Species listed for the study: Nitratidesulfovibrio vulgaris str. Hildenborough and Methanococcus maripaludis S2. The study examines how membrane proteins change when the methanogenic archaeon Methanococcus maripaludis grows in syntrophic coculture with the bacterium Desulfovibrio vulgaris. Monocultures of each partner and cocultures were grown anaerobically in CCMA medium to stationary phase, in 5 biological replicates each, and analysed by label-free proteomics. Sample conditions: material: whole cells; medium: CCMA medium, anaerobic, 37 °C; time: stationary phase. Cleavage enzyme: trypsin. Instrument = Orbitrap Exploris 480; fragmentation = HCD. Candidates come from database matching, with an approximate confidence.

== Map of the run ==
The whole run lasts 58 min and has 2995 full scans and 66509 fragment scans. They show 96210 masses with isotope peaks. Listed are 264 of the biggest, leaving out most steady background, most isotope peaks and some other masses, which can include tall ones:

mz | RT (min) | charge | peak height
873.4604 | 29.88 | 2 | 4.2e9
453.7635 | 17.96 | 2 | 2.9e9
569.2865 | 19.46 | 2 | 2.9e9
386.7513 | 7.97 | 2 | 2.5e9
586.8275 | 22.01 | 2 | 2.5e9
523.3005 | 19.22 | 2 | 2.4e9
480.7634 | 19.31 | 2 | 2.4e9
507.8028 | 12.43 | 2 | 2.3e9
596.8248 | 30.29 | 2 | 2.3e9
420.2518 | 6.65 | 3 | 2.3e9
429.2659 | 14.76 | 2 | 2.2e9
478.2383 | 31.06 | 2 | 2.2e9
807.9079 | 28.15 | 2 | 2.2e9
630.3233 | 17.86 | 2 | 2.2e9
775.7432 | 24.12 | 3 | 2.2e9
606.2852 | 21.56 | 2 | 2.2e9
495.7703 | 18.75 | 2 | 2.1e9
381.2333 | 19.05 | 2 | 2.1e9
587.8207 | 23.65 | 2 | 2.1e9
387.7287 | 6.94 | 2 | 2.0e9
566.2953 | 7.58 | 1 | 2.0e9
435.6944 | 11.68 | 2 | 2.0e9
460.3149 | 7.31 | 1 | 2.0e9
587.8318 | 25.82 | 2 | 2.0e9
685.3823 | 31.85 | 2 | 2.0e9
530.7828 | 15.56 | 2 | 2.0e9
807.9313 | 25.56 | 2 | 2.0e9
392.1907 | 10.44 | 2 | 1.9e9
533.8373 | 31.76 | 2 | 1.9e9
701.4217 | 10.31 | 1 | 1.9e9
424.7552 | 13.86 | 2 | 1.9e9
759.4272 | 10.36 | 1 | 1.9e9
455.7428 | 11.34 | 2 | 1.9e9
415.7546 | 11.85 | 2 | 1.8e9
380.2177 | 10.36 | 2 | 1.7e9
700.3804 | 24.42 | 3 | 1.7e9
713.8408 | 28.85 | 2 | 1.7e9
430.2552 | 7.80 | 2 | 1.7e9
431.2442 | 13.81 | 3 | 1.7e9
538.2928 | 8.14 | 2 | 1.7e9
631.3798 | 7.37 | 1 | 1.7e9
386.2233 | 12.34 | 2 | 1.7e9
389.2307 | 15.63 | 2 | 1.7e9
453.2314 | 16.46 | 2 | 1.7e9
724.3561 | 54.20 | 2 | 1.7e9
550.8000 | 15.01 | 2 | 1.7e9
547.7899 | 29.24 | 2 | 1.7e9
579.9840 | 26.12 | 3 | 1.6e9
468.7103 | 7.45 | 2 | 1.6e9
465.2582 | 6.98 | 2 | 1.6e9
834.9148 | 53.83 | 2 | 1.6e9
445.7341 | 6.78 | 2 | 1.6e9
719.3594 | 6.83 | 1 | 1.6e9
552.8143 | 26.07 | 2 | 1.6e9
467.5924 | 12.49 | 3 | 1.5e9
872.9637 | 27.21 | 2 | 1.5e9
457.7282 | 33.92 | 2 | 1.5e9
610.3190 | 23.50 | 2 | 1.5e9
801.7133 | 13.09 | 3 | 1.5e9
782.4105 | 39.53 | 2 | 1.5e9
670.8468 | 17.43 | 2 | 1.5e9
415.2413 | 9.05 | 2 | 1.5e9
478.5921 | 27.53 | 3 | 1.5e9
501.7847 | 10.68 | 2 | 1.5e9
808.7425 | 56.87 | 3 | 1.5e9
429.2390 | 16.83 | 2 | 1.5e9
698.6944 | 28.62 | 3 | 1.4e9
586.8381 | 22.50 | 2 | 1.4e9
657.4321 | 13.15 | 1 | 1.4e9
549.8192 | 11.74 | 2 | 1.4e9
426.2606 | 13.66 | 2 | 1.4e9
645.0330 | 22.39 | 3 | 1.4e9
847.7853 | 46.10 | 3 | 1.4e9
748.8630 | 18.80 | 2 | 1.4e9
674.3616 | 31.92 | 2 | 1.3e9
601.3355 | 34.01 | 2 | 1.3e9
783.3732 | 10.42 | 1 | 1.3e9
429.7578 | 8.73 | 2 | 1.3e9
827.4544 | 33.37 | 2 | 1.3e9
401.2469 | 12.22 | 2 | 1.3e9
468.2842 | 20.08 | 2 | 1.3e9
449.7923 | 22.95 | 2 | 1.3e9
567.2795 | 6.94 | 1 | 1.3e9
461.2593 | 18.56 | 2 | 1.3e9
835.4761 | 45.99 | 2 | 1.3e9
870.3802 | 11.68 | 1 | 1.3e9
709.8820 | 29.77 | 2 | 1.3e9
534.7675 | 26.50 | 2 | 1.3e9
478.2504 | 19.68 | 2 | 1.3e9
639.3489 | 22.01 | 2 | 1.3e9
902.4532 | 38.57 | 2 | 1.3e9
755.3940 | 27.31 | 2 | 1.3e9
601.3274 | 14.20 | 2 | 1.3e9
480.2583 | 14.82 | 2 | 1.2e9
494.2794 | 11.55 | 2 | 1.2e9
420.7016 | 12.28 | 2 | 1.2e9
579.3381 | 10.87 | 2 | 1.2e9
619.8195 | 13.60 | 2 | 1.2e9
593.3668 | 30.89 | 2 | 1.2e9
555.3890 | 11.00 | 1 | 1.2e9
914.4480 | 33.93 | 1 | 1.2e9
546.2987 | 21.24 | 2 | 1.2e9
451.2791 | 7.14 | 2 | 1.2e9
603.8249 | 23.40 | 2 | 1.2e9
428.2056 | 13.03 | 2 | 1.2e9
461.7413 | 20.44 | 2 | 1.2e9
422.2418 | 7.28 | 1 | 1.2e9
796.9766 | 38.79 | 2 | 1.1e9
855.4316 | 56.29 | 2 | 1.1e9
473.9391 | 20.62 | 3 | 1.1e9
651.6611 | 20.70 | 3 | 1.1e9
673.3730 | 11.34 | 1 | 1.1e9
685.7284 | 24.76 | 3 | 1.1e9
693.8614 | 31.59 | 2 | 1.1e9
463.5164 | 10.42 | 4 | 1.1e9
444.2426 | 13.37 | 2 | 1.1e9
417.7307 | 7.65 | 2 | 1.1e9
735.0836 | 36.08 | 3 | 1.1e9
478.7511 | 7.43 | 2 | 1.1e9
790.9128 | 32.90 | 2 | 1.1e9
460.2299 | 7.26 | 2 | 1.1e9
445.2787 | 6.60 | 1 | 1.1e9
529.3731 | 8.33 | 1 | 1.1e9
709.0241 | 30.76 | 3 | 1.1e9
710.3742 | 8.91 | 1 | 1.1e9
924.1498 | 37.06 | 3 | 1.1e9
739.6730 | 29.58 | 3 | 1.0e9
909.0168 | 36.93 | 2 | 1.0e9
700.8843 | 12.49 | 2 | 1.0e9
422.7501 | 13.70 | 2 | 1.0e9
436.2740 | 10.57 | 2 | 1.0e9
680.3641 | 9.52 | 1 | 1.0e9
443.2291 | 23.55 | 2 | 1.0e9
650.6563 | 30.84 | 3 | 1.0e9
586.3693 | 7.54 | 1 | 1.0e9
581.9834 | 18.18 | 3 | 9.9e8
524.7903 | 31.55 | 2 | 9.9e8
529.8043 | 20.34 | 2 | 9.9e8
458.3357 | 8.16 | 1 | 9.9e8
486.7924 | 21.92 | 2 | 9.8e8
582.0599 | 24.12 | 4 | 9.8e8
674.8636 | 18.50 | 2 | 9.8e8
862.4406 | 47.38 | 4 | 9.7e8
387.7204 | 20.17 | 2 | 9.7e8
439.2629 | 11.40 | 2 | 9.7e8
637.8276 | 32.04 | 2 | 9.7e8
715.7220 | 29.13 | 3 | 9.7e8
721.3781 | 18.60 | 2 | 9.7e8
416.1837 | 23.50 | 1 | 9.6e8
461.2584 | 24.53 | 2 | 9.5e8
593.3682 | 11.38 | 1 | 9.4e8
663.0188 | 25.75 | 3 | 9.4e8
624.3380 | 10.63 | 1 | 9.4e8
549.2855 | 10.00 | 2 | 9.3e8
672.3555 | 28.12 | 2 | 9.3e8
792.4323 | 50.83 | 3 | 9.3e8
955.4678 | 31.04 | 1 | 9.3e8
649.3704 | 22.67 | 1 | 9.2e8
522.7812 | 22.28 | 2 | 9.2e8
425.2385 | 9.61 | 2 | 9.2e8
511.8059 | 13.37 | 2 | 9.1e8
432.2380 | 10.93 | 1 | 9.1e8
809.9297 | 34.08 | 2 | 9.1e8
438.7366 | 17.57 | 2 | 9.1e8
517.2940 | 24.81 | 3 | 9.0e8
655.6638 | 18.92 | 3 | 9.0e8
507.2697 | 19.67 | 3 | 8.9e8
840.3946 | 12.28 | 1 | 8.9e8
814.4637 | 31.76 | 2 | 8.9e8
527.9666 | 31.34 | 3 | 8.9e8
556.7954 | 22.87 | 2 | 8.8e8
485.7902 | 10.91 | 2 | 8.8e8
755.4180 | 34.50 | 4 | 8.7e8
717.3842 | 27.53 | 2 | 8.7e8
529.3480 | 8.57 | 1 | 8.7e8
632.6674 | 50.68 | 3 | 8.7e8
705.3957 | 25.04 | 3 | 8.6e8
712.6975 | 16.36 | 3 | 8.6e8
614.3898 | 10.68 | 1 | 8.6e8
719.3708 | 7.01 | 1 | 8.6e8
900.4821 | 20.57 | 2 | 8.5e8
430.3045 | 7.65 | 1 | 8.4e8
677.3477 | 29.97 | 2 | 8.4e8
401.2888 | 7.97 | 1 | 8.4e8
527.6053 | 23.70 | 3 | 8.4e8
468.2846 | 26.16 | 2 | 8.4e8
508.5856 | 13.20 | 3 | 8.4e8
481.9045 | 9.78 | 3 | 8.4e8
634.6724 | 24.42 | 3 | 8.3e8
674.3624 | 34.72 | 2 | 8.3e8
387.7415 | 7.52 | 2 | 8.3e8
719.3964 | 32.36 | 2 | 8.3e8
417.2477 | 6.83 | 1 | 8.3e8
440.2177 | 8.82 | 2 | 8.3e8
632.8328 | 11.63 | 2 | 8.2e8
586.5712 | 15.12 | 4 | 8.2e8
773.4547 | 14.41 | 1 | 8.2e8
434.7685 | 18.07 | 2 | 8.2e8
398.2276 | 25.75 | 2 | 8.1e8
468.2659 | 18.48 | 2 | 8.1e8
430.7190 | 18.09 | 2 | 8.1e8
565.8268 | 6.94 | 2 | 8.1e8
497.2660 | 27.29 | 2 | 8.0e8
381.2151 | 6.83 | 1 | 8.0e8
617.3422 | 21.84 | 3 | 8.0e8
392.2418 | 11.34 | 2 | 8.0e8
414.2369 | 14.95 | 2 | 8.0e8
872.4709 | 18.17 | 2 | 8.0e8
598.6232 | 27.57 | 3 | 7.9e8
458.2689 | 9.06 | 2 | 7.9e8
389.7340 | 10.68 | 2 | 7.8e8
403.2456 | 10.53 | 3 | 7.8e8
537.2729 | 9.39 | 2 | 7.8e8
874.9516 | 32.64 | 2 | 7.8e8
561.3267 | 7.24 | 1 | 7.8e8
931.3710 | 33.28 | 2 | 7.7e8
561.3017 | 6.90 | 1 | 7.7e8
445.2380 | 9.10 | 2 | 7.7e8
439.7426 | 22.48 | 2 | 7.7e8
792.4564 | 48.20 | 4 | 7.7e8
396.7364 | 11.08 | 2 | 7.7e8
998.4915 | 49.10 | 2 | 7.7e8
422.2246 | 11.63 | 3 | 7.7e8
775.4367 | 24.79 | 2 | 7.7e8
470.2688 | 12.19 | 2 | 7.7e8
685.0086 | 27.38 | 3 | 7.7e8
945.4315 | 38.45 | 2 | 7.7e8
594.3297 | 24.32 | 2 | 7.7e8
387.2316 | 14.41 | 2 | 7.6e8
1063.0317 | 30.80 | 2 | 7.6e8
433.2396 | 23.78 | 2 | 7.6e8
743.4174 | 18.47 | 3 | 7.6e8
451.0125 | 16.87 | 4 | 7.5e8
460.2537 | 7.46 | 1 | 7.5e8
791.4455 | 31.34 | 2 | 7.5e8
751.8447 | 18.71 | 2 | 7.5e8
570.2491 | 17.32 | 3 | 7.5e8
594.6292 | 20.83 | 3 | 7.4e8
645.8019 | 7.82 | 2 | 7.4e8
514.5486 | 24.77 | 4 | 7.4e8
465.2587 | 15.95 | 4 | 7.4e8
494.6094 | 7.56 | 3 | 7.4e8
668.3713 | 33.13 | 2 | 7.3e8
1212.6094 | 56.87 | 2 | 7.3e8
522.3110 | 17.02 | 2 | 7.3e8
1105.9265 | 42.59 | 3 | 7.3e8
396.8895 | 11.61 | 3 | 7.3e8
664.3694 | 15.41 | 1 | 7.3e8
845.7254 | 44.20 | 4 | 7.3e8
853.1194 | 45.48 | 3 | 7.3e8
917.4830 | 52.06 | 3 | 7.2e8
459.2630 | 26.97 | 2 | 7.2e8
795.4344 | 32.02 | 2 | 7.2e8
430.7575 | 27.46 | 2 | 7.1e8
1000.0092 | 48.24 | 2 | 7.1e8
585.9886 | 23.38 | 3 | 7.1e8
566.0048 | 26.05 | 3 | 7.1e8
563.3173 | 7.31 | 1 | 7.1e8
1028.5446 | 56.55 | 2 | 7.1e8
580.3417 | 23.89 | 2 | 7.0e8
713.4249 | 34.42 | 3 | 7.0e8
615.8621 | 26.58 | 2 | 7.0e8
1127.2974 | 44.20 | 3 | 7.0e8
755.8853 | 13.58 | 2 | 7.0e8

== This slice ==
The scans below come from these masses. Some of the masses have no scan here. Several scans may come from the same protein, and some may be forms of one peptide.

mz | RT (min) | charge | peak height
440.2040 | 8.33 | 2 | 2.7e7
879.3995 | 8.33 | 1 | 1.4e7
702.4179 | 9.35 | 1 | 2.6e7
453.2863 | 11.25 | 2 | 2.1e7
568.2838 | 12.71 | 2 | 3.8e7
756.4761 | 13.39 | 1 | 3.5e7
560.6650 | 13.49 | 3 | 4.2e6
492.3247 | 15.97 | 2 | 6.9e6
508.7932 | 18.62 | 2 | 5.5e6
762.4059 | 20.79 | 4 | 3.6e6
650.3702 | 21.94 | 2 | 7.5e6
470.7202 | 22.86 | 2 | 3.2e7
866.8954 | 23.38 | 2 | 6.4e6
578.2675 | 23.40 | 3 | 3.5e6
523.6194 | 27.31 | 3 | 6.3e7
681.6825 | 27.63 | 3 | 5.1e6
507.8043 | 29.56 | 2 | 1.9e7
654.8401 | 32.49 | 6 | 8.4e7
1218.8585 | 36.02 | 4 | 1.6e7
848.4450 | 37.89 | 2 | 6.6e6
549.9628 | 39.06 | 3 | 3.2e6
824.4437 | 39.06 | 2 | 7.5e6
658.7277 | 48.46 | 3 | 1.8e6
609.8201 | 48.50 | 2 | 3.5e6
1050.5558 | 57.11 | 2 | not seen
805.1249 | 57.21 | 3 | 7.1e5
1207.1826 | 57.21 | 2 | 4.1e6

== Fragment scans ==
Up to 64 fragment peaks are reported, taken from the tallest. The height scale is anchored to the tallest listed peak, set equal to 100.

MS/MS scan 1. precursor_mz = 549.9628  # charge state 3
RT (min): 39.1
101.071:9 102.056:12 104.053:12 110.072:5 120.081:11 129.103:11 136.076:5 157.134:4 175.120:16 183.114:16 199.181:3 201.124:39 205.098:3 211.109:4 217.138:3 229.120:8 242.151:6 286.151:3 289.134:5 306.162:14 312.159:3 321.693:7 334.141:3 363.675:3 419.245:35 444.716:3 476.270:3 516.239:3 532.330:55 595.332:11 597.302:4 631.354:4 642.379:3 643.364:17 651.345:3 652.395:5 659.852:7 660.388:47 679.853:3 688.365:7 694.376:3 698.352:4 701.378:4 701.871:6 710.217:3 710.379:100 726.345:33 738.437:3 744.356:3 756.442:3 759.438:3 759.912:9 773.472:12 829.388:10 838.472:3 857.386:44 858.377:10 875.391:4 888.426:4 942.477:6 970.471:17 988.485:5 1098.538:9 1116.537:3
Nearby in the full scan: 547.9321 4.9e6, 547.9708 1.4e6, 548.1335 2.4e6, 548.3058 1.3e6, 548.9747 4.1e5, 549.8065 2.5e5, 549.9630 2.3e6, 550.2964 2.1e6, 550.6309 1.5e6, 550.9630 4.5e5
Likeliest peptide: EVTEREMLQLLMR
Match confidence: 0.99
Runners-up: nothing close
Protein: Uncharacterized protein (DVU_2464, Q728Y8, Nitratidesulfovibrio vulgaris)
Peaks accounted for: y1 at 175.120, y2 at 306.162, y3 at 419.245, y4 at 532.330, y5 at 660.388, y6 at 773.472, y9^2 at 595.332, y10^2 at 659.852, y11^2 at 710.379, y12^2 at 759.912, b2 at 229.120, b6 at 744.356, b7 at 875.391, b8 at 988.485, b9 at 1116.537, y2-NH3 at 289.134, y5-NH3 at 643.364, y6-NH3 at 756.442, y10-NH3^2 at 651.345, y11-H2O^2 at 701.378, y11-NH3^2 at 701.871, b2-H2O at 211.109, b3-H2O at 312.159, b5-H2O at 597.302, b6-H2O at 726.345, b6-H2O^2 at 363.675, b7-H2O at 857.386, b7-NH3 at 858.377, b8-H2O at 970.471, b9-H2O at 1098.538, a1 at 102.056, a2 at 201.124, int(LQ) at 242.151, int(ER) at 286.151, imm Q at 101.071, imm M at 104.053

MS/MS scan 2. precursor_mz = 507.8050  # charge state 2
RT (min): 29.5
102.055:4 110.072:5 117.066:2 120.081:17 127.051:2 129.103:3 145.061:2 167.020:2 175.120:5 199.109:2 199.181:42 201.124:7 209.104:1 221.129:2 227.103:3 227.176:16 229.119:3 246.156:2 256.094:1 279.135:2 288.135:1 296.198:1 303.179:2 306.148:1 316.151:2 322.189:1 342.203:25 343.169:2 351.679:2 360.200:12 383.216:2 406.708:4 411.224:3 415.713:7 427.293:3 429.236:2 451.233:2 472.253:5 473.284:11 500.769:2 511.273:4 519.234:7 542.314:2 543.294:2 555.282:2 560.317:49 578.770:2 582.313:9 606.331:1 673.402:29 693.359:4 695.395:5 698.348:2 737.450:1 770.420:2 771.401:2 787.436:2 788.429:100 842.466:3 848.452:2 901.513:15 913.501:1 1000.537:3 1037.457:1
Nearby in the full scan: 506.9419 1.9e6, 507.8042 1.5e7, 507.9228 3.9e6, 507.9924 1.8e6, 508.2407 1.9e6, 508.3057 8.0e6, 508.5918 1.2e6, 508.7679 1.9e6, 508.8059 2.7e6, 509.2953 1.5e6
Likeliest peptide: LLDISLGGAR
Match confidence: 0.99
Runners-up: nothing close
Protein: PilZ domain-containing protein (DVU_0572, Q72EK6, Nitratidesulfovibrio vulgaris)
Peaks accounted for: y1 at 175.120, y2 at 246.156, y3 at 303.179, y4 at 360.200, y5 at 473.284, y6 at 560.317, y7 at 673.402, y8 at 788.429, y9 at 901.513, b2 at 227.176, b3 at 342.203, y6-NH3 at 543.294, y8-H2O at 770.420, y8-NH3 at 771.401, a2 at 199.181, int(IS) at 201.124, int(LD) at 229.119, int(DIS) at 316.151, int(LDIS) at 429.236
Probably mixed in: GSETFSAFLAQAHR/3 at m/z 507.92, with b2 at 145.061, y3 at 383.216, y4 at 511.273, y5 at 582.313, y6 at 695.395, y7 at 842.466, y8 at 913.501, y9 at 1000.537

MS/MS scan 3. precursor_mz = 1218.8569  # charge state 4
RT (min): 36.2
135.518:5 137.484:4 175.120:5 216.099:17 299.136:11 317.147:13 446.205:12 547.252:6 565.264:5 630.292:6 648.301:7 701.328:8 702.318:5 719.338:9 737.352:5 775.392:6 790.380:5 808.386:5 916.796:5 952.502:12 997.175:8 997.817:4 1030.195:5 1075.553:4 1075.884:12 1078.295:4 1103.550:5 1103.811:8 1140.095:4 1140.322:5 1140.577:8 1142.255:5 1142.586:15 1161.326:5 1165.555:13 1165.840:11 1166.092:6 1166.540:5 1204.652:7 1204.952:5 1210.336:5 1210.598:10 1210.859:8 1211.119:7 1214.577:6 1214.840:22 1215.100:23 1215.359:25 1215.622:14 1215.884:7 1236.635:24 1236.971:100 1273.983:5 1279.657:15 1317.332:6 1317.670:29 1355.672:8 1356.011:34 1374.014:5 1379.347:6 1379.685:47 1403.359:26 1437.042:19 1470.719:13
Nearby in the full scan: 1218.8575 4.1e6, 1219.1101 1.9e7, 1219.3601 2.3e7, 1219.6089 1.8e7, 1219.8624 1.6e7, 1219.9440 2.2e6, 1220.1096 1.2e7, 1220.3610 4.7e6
Likeliest peptide: unknown

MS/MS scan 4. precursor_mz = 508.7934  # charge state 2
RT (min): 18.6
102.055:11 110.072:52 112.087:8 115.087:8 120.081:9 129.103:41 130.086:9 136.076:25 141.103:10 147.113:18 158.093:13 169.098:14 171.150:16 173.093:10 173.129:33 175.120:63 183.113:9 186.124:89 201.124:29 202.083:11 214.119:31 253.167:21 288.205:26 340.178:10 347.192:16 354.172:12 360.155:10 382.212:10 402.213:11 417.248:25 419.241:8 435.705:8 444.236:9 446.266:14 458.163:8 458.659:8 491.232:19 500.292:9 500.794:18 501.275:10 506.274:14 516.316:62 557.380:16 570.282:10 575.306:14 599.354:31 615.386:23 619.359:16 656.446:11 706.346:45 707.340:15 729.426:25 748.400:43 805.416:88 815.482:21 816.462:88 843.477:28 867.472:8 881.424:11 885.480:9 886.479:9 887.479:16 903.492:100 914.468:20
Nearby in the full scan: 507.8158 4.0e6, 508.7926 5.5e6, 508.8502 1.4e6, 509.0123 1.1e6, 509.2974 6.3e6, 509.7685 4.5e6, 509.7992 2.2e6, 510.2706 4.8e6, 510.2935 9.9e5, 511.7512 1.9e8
Likeliest peptide: ISSNVVEIR
Match confidence: 0.99
Runners-up: nothing close
Protein: 3-phosphoshikimate 1-carboxyvinyltransferase (aroA, Q6LXY8, Methanococcus maripaludis)
Peaks accounted for: y1 at 175.120, y2 at 288.205, y3 at 417.248, y4 at 516.316, y5 at 615.386, y6 at 729.426, y7 at 816.462, y8 at 903.492, b2 at 201.124, y1-NH3 at 158.093, y8-H2O at 885.480, b2-H2O at 183.113, a2 at 173.129, imm E at 102.055, imm R-NH3 at 112.087, y8-H2O 13C at 886.479
Probably mixed in: NVVMEVAEK/2 at m/z 509.77, with y1 at 147.113, b2 at 214.119, y3 at 347.192, y4 at 446.266, y5 at 575.306, y6 at 706.346, y7 at 805.416

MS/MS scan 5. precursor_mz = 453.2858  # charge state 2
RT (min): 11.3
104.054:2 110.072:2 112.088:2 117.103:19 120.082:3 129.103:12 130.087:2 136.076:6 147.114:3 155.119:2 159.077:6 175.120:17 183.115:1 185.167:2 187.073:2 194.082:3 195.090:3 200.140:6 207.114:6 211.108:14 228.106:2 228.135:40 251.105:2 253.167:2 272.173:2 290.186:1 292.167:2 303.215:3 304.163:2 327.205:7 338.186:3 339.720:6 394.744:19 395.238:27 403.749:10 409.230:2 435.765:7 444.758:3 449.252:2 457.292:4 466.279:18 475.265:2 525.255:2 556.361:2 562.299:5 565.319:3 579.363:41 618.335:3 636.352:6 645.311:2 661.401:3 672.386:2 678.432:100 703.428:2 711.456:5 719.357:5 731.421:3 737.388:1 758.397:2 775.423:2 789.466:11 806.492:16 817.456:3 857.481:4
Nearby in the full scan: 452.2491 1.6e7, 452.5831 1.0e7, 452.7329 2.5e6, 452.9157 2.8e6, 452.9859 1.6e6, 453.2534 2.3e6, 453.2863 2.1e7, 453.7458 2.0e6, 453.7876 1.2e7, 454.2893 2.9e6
Likeliest peptide: VQVLYKR
Match confidence: 0.99
Runners-up: nothing close
Protein: Uncharacterized protein (DVU_0773, Q72E06, Nitratidesulfovibrio vulgaris)
Peaks accounted for: y1 at 175.120, y2 at 303.215, y3 at 466.279, y4 at 579.363, y4^2 at 290.186, y5 at 678.432, y5^2 at 339.720, y6 at 806.492, y6^2 at 403.749, b2 at 228.135, b3 at 327.205, y3-NH3 at 449.252, y5-NH3 at 661.401, y6-NH3 at 789.466, y6-NH3^2 at 395.238, b2-NH3 at 211.108, a2 at 200.140, int(YK) at 292.167, imm R-NH3 at 112.088, imm Y at 136.076

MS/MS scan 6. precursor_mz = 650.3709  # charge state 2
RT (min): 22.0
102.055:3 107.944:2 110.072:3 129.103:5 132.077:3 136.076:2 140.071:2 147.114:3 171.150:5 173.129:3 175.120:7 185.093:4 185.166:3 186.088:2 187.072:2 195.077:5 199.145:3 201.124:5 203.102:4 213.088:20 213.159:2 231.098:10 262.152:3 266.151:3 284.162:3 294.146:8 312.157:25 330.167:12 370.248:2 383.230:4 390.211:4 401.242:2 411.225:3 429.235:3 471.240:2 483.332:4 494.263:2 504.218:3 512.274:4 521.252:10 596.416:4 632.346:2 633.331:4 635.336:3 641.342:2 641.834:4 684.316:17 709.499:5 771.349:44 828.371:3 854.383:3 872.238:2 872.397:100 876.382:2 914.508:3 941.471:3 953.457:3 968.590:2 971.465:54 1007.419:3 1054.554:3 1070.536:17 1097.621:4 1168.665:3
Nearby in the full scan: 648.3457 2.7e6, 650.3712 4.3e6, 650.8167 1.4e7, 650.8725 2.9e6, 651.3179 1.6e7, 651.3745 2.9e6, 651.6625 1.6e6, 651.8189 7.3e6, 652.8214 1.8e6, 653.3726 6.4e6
Likeliest peptide: QGDREIIEIVK
Match confidence: 0.90
Runners-up: nothing close
Protein: 3-phosphoshikimate 1-carboxyvinyltransferase (aroA, Q6LXY8, Methanococcus maripaludis)
Peaks accounted for: y1 at 147.114, b2 at 186.088, b8 at 941.471, b8^2 at 471.240, b9 at 1054.554, y1-H2O at 129.103, y9-NH3 at 1097.621, imm E at 102.055
Probably mixed in: ETVVTSYMQSR/2 at m/z 650.82, with y1 at 175.120, b2 at 231.098, y2 at 262.152, b3 at 330.167, y3 at 390.211, b4 at 429.235, y4 at 521.252, y5 at 684.316, y6 at 771.349, y7 at 872.397, y8 at 971.465, y9 at 1070.536

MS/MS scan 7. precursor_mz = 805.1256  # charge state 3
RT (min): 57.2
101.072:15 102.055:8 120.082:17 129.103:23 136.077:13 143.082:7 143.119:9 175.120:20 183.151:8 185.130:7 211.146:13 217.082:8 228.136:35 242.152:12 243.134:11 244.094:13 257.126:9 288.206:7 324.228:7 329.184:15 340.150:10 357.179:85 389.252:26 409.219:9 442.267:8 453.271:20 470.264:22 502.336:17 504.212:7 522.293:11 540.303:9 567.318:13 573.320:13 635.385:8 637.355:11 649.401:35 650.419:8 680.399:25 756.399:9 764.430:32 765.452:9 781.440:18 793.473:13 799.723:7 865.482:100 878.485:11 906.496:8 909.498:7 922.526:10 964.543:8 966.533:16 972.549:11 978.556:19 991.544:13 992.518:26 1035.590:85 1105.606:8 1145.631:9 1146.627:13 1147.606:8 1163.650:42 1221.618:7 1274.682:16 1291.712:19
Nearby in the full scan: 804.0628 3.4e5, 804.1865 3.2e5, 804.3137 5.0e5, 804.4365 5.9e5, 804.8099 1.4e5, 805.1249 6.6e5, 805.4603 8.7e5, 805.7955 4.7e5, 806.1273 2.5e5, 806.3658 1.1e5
Likeliest peptide: INELPLLESLQQGITDFLTIR
Match confidence: 0.99
Runners-up: nothing close
Protein: Uncharacterized protein (DVU_2464, Q728Y8, Nitratidesulfovibrio vulgaris)
Peaks accounted for: y1 at 175.120, y2 at 288.206, y3 at 389.252, y4 at 502.336, y5 at 649.401, y6 at 764.430, y7 at 865.482, y8 at 978.556, y9 at 1035.590, y10 at 1163.650, y11 at 1291.712, y17^2 at 972.549, b2 at 228.136, b3 at 357.179, b4 at 470.264, b5 at 567.318, b6 at 680.399, b7 at 793.473, b8 at 922.526, y10-H2O at 1145.631, y10-NH3 at 1146.627, y10-H2O^2 at 573.320, y11-NH3 at 1274.682, y11-H2O^2 at 637.355, b3-NH3 at 340.150, b9-H2O at 991.544, b9-NH3 at 992.518, b10-NH3 at 1105.606, a3 at 329.184, a4 at 442.267, int(LP-CO) at 183.151, int(LP) at 211.146, int(ES) at 217.082, int(LQ) at 242.152, int(EL) at 243.134, int(NE) at 244.094, int(QQ) at 257.126, int(LPL) at 324.228, int(ELPL) at 453.271, int(PLLES) at 540.303, imm Q at 101.072, imm E at 102.055, imm F at 120.082

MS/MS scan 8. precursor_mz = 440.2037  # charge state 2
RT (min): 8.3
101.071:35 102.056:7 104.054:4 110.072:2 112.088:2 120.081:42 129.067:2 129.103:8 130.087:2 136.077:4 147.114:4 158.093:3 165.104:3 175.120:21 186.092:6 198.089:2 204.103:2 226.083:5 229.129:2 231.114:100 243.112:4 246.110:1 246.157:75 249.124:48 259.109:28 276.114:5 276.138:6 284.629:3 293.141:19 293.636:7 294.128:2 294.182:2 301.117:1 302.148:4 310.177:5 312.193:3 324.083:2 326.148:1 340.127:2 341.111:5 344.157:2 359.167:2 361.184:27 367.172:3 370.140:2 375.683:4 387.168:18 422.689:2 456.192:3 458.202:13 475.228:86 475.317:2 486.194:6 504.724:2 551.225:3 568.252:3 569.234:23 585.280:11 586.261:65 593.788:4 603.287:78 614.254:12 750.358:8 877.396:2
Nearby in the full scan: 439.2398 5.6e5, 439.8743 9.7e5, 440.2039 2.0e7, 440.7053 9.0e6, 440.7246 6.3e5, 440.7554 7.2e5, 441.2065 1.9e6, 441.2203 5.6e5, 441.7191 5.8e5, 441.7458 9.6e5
Likeliest peptide: EFQNDAR
Match confidence: 0.99
Runners-up: nothing close
Protein: Uncharacterized protein (DVU_0773, Q72E06, Nitratidesulfovibrio vulgaris)
Peaks accounted for: y1 at 175.120, y2 at 246.157, y3 at 361.184, y4 at 475.228, y5 at 603.287, y5^2 at 302.148, y6 at 750.358, y6^2 at 375.683, y1-NH3 at 158.093, y2-NH3 at 229.129, y3-NH3 at 344.157, y4-NH3 at 458.202, y5-H2O at 585.280, y5-NH3 at 586.261, y5-H2O^2 at 293.141, y5-NH3^2 at 293.636, y6-NH3^2 at 367.172, b2-H2O at 259.109, b3-H2O at 387.168, a1 at 102.056, a2 at 249.124, int(QN) at 243.112, int(FQ) at 276.138, int(NDA) at 301.117, imm Q at 101.071, imm R-NH3 at 112.088, imm F at 120.081

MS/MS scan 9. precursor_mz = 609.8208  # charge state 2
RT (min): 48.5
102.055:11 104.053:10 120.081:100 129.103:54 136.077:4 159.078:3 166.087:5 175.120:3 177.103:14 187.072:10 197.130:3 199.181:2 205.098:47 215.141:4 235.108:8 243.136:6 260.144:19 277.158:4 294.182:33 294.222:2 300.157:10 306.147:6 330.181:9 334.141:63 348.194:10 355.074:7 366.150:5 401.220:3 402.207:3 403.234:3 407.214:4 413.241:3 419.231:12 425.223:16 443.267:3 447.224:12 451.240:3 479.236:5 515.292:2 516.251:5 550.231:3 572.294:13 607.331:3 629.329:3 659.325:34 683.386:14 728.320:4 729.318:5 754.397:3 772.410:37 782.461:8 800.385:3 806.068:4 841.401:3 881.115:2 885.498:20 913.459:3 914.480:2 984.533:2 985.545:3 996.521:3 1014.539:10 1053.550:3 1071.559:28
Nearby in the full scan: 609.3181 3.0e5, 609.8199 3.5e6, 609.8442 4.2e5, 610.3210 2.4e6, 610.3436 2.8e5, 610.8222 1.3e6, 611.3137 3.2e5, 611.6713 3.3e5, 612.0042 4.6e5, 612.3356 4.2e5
Likeliest peptide: FGEILSFMKF
Match confidence: 0.99
Runners-up: nothing close
Protein: Vanadium nitrogenase-associated related protein N (MMP0428, Q6M043, Methanococcus maripaludis)
Peaks accounted for: y1 at 166.087, y2 at 294.182, y3 at 425.223, y4 at 572.294, y5 at 659.325, y6 at 772.410, y7 at 885.498, y8 at 1014.539, y9 at 1071.559, b2 at 205.098, b3 at 334.141, b4 at 447.224, b9 at 1053.550, y2-NH3 at 277.158, y3-H2O at 407.214, y6-H2O at 754.397, y8-H2O at 996.521, b6-H2O at 629.329, a2 at 177.103, a3 at 306.147, a4 at 419.231, int(GE-CO) at 159.078, int(GE) at 187.072, int(EI-CO) at 215.141, int(SF) at 235.108, int(EI) at 243.136, int(MK) at 260.144, int(GEI) at 300.157, int(LSF-H2O) at 330.181, int(LSF) at 348.194, int(SFM) at 366.150, int(GEIL) at 413.241, int(LSFM) at 479.236, imm E at 102.055, imm M at 104.053, imm F at 120.081

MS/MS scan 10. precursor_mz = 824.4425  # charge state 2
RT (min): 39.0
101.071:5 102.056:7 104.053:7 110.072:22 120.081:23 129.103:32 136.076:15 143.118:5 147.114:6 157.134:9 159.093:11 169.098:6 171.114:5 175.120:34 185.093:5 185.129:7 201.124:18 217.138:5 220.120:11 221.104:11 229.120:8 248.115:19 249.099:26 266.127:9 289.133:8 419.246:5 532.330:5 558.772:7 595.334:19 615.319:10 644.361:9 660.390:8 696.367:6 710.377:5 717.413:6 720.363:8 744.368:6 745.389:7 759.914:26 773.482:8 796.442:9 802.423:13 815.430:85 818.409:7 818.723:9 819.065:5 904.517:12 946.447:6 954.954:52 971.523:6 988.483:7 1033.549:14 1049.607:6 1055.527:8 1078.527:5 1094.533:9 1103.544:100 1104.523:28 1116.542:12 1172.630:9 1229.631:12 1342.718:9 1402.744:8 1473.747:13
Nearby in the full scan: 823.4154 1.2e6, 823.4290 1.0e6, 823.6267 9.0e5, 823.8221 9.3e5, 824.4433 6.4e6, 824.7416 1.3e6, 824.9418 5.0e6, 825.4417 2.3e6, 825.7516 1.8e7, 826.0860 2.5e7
Same neutral mass as scan 1, at another charge and at about the same time. Recurring here: scan 1's y1, y3, y4, y5, y6, y9^2, y11^2 and y12^2.
Likeliest peptide: EVTEREMLQLLMR
Match confidence: 0.90
Runners-up: nothing close
Protein: Uncharacterized protein (DVU_2464, Q728Y8, Nitratidesulfovibrio vulgaris)
Peaks accounted for: y1 at 175.120, y3 at 419.246, y4 at 532.330, y5 at 660.390, y6 at 773.482, y7 at 904.517, y8 at 1033.549, y9^2 at 595.334, y11^2 at 710.377, y12^2 at 759.914, b2 at 229.120, b5 at 615.319, b8 at 988.483, b9 at 1116.542, b9^2 at 558.772, b10 at 1229.631, b11 at 1342.718, b12 at 1473.747, y2-NH3 at 289.133, y9-NH3 at 1172.630, y11-NH3 at 1402.744, a1 at 102.056, a2 at 201.124, precursor-H2O^2 at 815.430, imm Q at 101.071, imm M at 104.053

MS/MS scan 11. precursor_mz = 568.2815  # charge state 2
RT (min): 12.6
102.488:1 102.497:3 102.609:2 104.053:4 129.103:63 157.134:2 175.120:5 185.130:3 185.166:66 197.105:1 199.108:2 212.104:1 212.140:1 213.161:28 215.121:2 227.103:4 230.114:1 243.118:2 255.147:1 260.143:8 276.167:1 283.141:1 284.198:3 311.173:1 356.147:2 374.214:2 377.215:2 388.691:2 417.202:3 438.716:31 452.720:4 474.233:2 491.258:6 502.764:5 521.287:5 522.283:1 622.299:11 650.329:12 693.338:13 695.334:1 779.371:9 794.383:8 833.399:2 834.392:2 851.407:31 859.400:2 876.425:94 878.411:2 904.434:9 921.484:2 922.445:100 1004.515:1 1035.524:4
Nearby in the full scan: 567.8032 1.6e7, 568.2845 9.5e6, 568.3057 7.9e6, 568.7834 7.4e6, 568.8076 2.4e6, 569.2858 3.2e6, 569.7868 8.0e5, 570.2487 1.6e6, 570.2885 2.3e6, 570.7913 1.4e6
Likeliest peptide: MKPEEFAQR
Match confidence: 0.90
Runners-up: nothing close
Protein: Uncharacterized protein (DVU_0773, Q72E06, Nitratidesulfovibrio vulgaris)
Peaks accounted for: y1 at 175.120, y3 at 374.214, y4 at 521.287, y5 at 650.329, y6 at 779.371, y7 at 876.425, y7^2 at 438.716, y8 at 1004.515, y8^2 at 502.764, b2 at 260.143, b7^2 at 417.202, y7-NH3 at 859.400, b2-NH3 at 243.118, int(PEE) at 356.147, imm M at 104.053
Probably mixed in: VIAGTAMNTTR/2 at m/z 567.80, with b2 at 213.161, y2 at 276.167, b3 at 284.198, y3 at 377.215, y4 at 491.258, y5 at 622.299, y6 at 693.338, y7 at 794.383, y8 at 851.407, y9 at 922.445, y10 at 1035.524

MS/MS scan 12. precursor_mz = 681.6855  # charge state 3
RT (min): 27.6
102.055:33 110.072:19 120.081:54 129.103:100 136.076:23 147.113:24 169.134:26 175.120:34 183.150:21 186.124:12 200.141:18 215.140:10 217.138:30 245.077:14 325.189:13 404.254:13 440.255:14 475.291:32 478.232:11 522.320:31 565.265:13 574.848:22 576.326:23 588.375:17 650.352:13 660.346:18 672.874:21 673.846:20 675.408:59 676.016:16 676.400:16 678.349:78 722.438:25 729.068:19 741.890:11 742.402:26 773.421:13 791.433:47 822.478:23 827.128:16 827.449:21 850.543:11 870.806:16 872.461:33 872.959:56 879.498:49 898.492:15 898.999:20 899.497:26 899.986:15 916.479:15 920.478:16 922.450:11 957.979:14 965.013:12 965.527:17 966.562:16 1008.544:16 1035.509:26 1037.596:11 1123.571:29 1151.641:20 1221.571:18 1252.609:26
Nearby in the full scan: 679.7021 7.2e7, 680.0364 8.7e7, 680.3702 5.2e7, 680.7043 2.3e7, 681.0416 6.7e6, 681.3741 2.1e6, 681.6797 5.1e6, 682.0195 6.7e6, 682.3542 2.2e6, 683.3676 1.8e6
Likeliest peptide: KAYDSIIEDEGFSIAKEK
Match confidence: 0.99
Runners-up: nothing close
Protein: Uncharacterized protein (DVU_2464, Q728Y8, Nitratidesulfovibrio vulgaris)
Peaks accounted for: y1 at 147.113, y3 at 404.254, y4 at 475.291, y5 at 588.375, y6 at 675.408, y7 at 822.478, y8 at 879.498, y8^2 at 440.255, y9 at 1008.544, y10 at 1123.571, y11 at 1252.609, y16^2 at 922.450, y17^2 at 957.979, b2 at 200.141, b4 at 478.232, b5 at 565.265, b6 at 678.349, b7 at 791.433, b8 at 920.478, b9 at 1035.509, b11 at 1221.571, y1-H2O at 129.103, b6-H2O at 660.346, b7-H2O at 773.421, a6 at 650.352, precursor-NH3^3 at 676.016, int(ED) at 245.077, imm E at 102.055, imm F at 120.081, imm Y at 136.076

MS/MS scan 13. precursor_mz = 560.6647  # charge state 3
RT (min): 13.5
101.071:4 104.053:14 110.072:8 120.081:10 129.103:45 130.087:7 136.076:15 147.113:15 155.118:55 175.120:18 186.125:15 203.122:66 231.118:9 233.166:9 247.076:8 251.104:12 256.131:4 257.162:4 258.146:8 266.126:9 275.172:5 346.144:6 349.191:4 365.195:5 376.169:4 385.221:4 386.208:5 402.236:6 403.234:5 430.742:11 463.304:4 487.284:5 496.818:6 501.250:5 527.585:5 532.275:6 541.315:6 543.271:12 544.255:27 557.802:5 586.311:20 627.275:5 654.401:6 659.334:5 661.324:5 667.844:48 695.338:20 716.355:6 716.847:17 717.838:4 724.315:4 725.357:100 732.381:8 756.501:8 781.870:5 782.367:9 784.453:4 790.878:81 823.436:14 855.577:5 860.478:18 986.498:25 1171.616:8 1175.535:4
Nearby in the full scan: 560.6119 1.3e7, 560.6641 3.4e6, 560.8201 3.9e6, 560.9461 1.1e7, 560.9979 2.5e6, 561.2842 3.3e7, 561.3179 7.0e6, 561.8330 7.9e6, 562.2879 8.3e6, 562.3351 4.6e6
Likeliest peptide: IEEKKDGLIITGVHK
Match confidence: 0.60
Runners-up: nothing close
Protein: 3-phosphoshikimate 1-carboxyvinyltransferase (aroA, Q6LXY8, Methanococcus maripaludis), if the peptide is right
Peaks accounted for: y1 at 147.113, y5 at 541.315, y6 at 654.401, y1-H2O at 129.103, y1-NH3 at 130.087, imm H at 110.072
Probably mixed in: VMDYGKYKYEQQK/3 at m/z 560.61, with b2 at 231.118, y2 at 275.172, b3 at 346.144, y4 at 532.275, y5 at 695.338, y6 at 823.436, y7 at 986.498, y9 at 1171.616

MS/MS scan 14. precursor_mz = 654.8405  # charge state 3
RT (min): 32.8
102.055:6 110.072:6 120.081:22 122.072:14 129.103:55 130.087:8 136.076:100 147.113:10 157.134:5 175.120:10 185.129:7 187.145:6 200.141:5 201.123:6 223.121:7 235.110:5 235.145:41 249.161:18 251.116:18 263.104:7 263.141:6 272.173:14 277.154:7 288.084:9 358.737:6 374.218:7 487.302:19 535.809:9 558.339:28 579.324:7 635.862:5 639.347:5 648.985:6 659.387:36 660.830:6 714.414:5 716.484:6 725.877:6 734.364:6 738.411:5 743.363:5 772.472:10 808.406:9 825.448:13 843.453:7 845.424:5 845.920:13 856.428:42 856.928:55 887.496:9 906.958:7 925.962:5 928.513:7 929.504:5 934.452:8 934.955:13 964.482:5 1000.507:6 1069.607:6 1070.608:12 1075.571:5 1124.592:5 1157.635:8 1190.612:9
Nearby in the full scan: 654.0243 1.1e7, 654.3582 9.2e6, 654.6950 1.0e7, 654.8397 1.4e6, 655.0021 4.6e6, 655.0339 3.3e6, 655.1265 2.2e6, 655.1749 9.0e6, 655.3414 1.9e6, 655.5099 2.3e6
Likeliest peptide: unassigned

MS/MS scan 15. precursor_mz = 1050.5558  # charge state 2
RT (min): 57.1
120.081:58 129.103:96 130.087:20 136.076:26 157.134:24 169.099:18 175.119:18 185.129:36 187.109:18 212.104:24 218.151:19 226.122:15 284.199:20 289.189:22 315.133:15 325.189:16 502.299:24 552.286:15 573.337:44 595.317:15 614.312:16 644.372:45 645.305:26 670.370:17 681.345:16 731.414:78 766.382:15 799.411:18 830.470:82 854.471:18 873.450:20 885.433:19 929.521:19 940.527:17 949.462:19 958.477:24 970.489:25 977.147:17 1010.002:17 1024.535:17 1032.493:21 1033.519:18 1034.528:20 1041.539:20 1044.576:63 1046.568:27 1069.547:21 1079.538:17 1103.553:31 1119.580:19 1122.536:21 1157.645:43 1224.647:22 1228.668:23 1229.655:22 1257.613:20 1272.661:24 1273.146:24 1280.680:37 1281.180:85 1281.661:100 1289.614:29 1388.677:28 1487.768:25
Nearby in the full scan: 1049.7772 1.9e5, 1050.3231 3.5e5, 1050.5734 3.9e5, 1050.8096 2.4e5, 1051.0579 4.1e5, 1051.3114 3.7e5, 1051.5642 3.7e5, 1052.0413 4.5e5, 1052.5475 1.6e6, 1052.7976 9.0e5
Likeliest peptide: unknown

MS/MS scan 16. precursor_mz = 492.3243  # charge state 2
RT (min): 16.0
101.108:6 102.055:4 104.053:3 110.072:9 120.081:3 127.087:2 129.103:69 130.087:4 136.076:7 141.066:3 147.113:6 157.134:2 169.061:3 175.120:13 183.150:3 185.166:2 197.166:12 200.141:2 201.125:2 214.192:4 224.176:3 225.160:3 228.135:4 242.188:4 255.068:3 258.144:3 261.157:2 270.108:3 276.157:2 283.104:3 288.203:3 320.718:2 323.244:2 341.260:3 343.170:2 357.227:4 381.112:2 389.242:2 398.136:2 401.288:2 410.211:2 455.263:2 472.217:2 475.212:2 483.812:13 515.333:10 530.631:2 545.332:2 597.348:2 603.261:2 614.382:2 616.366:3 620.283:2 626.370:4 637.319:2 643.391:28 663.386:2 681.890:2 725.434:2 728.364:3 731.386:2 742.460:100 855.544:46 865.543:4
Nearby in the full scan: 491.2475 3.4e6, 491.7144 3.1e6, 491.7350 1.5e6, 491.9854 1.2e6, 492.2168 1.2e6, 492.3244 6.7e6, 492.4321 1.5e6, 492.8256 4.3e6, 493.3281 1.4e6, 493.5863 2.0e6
Likeliest peptide: KIVQNLLR
Match confidence: 0.99
Runners-up: nothing close
Protein: Uncharacterized protein (DVU_2464, Q728Y8, Nitratidesulfovibrio vulgaris)
Peaks accounted for: y1 at 175.120, y2 at 288.203, y3 at 401.288, y4 at 515.333, y5 at 643.391, y6 at 742.460, y7 at 855.544, b2 at 242.188, b3 at 341.260, y5-NH3 at 626.370, y6-NH3 at 725.434, b2-H2O at 224.176, b2-NH3 at 225.160, b3-H2O at 323.244, a1 at 101.108, a2 at 214.192, precursor-NH3^2 at 483.812, int(VQ-CO) at 200.141, int(VQ) at 228.135, int(IVQN) at 455.263

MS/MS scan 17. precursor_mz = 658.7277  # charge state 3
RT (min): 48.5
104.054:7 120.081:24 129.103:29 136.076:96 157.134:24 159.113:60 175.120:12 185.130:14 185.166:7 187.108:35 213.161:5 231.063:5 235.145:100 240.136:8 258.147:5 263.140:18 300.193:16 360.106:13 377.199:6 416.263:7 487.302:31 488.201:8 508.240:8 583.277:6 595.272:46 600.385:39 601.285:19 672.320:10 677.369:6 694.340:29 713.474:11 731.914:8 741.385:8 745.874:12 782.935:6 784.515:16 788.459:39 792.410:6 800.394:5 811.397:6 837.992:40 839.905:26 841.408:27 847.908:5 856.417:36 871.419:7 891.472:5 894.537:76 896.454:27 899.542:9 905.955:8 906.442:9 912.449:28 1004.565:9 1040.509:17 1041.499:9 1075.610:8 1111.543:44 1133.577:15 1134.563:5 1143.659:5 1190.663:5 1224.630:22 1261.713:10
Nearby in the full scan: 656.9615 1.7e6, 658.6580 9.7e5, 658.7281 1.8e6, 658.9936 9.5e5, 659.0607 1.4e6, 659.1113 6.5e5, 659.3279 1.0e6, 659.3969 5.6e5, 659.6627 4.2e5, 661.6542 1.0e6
Likeliest peptide: SVLVIRYPFDALLAQLR
Match confidence: 0.99
Runners-up: nothing close
Protein: Uncharacterized protein (DVU_2464, Q728Y8, Nitratidesulfovibrio vulgaris)
Peaks accounted for: y1 at 175.120, y3 at 416.263, y4 at 487.302, y5 at 600.385, y6 at 713.474, y7 at 784.515, y8 at 899.542, y10 at 1143.659, y12^2 at 731.914, y13^2 at 788.459, y14^2 at 837.992, y15^2 at 894.537, b2 at 187.108, b3 at 300.193, b10 at 1190.663, b11 at 1261.713, a2 at 159.113, int(AL-CO) at 157.134, int(AL) at 185.130, int(VL-CO) at 185.166, int(VL) at 213.161, imm F at 120.081, imm Y at 136.076

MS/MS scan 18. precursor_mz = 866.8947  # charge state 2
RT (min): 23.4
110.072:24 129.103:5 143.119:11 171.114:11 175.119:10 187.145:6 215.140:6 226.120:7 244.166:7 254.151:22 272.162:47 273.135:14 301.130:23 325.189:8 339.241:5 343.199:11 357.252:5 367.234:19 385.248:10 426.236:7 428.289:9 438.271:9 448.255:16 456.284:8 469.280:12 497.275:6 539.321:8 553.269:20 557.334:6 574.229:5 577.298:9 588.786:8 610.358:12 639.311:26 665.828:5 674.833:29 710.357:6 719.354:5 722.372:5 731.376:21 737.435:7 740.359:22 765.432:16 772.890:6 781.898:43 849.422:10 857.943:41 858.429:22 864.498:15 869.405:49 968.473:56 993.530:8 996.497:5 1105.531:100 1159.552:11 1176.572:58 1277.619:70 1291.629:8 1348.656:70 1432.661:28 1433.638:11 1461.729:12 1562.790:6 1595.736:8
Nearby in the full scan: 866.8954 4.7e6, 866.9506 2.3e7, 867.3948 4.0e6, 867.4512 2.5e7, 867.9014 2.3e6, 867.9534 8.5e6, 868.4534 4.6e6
Likeliest peptide: HYGTDYSYQVMVGGR
Match confidence: 0.90
Runners-up: nothing close
Protein: PilZ domain-containing protein (DVU_0572, Q72EK6, Nitratidesulfovibrio vulgaris)
Peaks accounted for: y1 at 175.119, y9 at 996.497, y10 at 1159.552, y13 at 1432.661, y14 at 1595.736, b2 at 301.130, b5 at 574.229, a2 at 273.135, imm H at 110.072
Probably mixed in: GITIATAHVEYETATR/2 at m/z 866.95, with b2 at 171.114, b3 at 272.162, b4 at 385.248, y4 at 448.255, b5 at 456.284, b6 at 557.334, y5 at 577.298, y6 at 740.359, b8 at 765.432, b9 at 864.498, y7 at 869.405, y8 at 968.473, y9 at 1105.531, y10 at 1176.572, y11 at 1277.619, y12 at 1348.656, y13 at 1461.729, y14 at 1562.790

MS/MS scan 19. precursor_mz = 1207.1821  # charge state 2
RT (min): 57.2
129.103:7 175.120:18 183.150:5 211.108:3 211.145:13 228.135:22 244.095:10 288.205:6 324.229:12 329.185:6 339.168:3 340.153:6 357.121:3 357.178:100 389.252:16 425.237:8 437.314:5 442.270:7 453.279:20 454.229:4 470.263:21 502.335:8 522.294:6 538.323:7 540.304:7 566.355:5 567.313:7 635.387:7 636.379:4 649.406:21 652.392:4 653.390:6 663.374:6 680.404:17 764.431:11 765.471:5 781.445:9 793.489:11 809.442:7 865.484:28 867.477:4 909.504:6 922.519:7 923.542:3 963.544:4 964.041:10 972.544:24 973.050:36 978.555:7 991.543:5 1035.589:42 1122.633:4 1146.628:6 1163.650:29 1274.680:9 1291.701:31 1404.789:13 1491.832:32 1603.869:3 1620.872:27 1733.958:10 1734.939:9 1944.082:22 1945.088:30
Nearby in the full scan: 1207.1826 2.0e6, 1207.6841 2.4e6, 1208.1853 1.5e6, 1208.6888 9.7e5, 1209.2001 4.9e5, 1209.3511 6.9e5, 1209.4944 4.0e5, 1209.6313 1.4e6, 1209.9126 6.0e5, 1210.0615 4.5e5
The same neutral mass as scan 7, in a different charge state and at about the same time. The peaks in common include scan 7's y5, y6, y7, y8, y9, y10, y11 and y17^2.
Likeliest peptide: INELPLLESLQQGITDFLTIR
Match confidence: 0.99
Runners-up: nothing close
Protein: Uncharacterized protein (DVU_2464, Q728Y8, Nitratidesulfovibrio vulgaris)
Peaks accounted for: y1 at 175.120, y2 at 288.205, y3 at 389.252, y4 at 502.335, y5 at 649.406, y6 at 764.431, y7 at 865.484, y8 at 978.555, y9 at 1035.589, y10 at 1163.650, y11 at 1291.701, y12 at 1404.789, y13 at 1491.832, y14 at 1620.872, y15 at 1733.958, y15^2 at 867.477, y17 at 1944.082, y17^2 at 972.544, b2 at 228.135, b3 at 357.178, b4 at 470.263, b5 at 567.313, b6 at 680.404, b7 at 793.489, b8 at 922.519, b10 at 1122.633, y10-NH3 at 1146.628, y11-NH3 at 1274.680, y17-H2O^2 at 963.544, y17-NH3^2 at 964.041, b2-NH3 at 211.108, b3-H2O at 339.168, b3-NH3 at 340.153, b6-NH3 at 663.374, b9-H2O at 991.543, a3 at 329.185, a4 at 442.270, int(LP-CO) at 183.150, int(LP) at 211.145, int(NE) at 244.095, int(LPL) at 324.229, int(LPLL) at 437.314, int(NELP) at 454.229, int(PLLES) at 540.304, int(PLLESL) at 653.390, y17^2 13C at 973.050, y17 13C at 1945.088

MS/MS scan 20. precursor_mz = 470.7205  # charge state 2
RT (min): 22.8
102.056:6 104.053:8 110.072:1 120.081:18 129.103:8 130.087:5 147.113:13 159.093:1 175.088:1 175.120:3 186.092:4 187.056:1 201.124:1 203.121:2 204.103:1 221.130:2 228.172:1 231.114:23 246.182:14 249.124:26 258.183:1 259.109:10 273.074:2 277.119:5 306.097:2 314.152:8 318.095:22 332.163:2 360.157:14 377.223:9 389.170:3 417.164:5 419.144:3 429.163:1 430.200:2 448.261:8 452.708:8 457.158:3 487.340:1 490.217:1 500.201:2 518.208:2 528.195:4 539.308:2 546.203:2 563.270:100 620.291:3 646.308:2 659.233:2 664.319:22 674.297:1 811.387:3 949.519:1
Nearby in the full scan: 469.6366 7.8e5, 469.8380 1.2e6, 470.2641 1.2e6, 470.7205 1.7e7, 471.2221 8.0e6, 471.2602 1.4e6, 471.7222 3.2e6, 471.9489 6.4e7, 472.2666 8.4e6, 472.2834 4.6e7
Likeliest peptide: unassigned

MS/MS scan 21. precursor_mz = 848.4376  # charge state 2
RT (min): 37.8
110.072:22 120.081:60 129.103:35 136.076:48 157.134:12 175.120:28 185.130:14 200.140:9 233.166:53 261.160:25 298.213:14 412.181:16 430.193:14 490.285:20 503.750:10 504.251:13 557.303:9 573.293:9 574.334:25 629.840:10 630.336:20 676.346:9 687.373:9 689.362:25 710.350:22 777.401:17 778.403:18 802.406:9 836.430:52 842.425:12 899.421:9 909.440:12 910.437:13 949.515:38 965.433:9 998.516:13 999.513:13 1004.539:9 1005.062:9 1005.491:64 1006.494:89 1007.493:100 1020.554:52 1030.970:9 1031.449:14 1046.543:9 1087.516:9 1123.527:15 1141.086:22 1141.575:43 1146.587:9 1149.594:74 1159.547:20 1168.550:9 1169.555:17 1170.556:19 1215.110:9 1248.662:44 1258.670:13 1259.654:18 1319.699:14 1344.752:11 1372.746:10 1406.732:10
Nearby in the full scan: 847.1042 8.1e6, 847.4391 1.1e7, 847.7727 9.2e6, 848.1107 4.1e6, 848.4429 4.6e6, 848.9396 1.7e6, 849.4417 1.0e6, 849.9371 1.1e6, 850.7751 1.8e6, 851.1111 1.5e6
Likeliest peptide: TSTSAVEALFDQGLTR
Match confidence: 0.99
Runners-up: nothing close
Protein: Uncharacterized protein (DVU_2464, Q728Y8, Nitratidesulfovibrio vulgaris)
Peaks accounted for: y1 at 175.120, y5 at 574.334, y6 at 689.362, y7 at 836.430, y8 at 949.515, y9 at 1020.554, y10 at 1149.594, y11 at 1248.662, y12 at 1319.699, y13 at 1406.732, y5-NH3 at 557.303, b5-H2O at 430.193, b9-H2O at 842.425, imm F at 120.081
Probably mixed in: LFGTDGLRGQVNIYPMTADMALR/3 at m/z 847.11, with b2 at 261.160, y4 at 490.285, y6 at 676.346, y9 at 1005.491, y10 at 1168.550

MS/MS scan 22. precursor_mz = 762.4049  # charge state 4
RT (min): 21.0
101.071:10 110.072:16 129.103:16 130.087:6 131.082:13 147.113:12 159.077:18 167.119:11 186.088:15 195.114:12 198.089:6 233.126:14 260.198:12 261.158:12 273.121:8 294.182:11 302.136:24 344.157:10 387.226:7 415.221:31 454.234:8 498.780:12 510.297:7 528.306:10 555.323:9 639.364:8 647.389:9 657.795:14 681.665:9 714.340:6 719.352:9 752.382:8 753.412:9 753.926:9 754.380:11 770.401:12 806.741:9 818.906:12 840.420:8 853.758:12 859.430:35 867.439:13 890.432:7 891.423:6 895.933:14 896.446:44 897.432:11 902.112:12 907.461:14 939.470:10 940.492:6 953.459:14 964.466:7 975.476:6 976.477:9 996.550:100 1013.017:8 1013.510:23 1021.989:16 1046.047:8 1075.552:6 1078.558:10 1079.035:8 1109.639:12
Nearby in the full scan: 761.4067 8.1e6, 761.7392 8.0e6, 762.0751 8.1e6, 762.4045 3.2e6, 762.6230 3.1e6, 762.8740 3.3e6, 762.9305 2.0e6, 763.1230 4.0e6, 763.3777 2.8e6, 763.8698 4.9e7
Likeliest peptide: unassigned

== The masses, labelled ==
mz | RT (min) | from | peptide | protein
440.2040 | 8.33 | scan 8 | EFQNDAR | Uncharacterized protein (Q72E06)
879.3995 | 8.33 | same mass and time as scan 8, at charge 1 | EFQNDAR | Uncharacterized protein (Q72E06)
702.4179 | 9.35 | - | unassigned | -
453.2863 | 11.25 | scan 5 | VQVLYKR | Uncharacterized protein (Q72E06)
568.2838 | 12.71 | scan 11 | MKPEEFAQR | Uncharacterized protein (Q72E06)
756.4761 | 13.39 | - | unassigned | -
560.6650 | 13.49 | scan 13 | IEEKKDGLIITGVHK (uncertain) | aroA, if the peptide is right
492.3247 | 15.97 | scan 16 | KIVQNLLR | Uncharacterized protein (Q728Y8)
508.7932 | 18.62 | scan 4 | ISSNVVEIR | aroA
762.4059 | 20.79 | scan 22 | unassigned | -
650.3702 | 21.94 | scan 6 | QGDREIIEIVK | aroA
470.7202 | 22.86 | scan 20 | unassigned | -
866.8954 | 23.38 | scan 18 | HYGTDYSYQVMVGGR | PilZ domain-containing protein (Q72EK6)
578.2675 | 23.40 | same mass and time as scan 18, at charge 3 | HYGTDYSYQVMVGGR | PilZ domain-containing protein (Q72EK6)
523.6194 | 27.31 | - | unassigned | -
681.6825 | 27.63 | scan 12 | KAYDSIIEDEGFSIAKEK | Uncharacterized protein (Q728Y8)
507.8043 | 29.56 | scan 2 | LLDISLGGAR | PilZ domain-containing protein (Q72EK6)
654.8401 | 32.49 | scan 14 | unassigned | -
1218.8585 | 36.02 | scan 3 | unassigned | -
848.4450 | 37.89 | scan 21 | TSTSAVEALFDQGLTR | Uncharacterized protein (Q728Y8)
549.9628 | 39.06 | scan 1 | EVTEREMLQLLMR | Uncharacterized protein (Q728Y8)
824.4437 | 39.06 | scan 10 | EVTEREMLQLLMR | Uncharacterized protein (Q728Y8)
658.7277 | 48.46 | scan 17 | SVLVIRYPFDALLAQLR | Uncharacterized protein (Q728Y8)
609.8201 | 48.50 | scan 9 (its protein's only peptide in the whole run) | FGEILSFMKF | Vanadium nitrogenase-associated related protein N (Q6M043) (rests on one peptide)
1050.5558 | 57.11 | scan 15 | unassigned | -
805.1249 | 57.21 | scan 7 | INELPLLESLQQGITDFLTIR | Uncharacterized protein (Q728Y8)
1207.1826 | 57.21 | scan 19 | INELPLLESLQQGITDFLTIR | Uncharacterized protein (Q728Y8)

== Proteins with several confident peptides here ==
- Scans 1, 7, 10, 12, 16, 17, 19 and 21: 6 peptides of Uncharacterized protein (DVU_2464, Q728Y8, Nitratidesulfovibrio vulgaris). These scans cover residues 61-73, 79-99, 209-243, 272-279 and 423-438 of its 527 residues.
- Scans 2 and 18: 2 peptides of PilZ domain-containing protein (DVU_0572, Q72EK6, Nitratidesulfovibrio vulgaris). These scans cover residues 14-28 and 34-43 of its 112 residues.
- Scans 4 and 6: 2 peptides of 3-phosphoshikimate 1-carboxyvinyltransferase (aroA, Q6LXY8, Methanococcus maripaludis). These scans cover residues 152-160 and 268-278 of its 429 residues. Scan 13 may belong here too.
- Scans 5, 8 and 11: 3 peptides of Uncharacterized protein (DVU_0773, Q72E06, Nitratidesulfovibrio vulgaris). These scans cover residues 2-10, 41-47 and 59-65 of its 79 residues.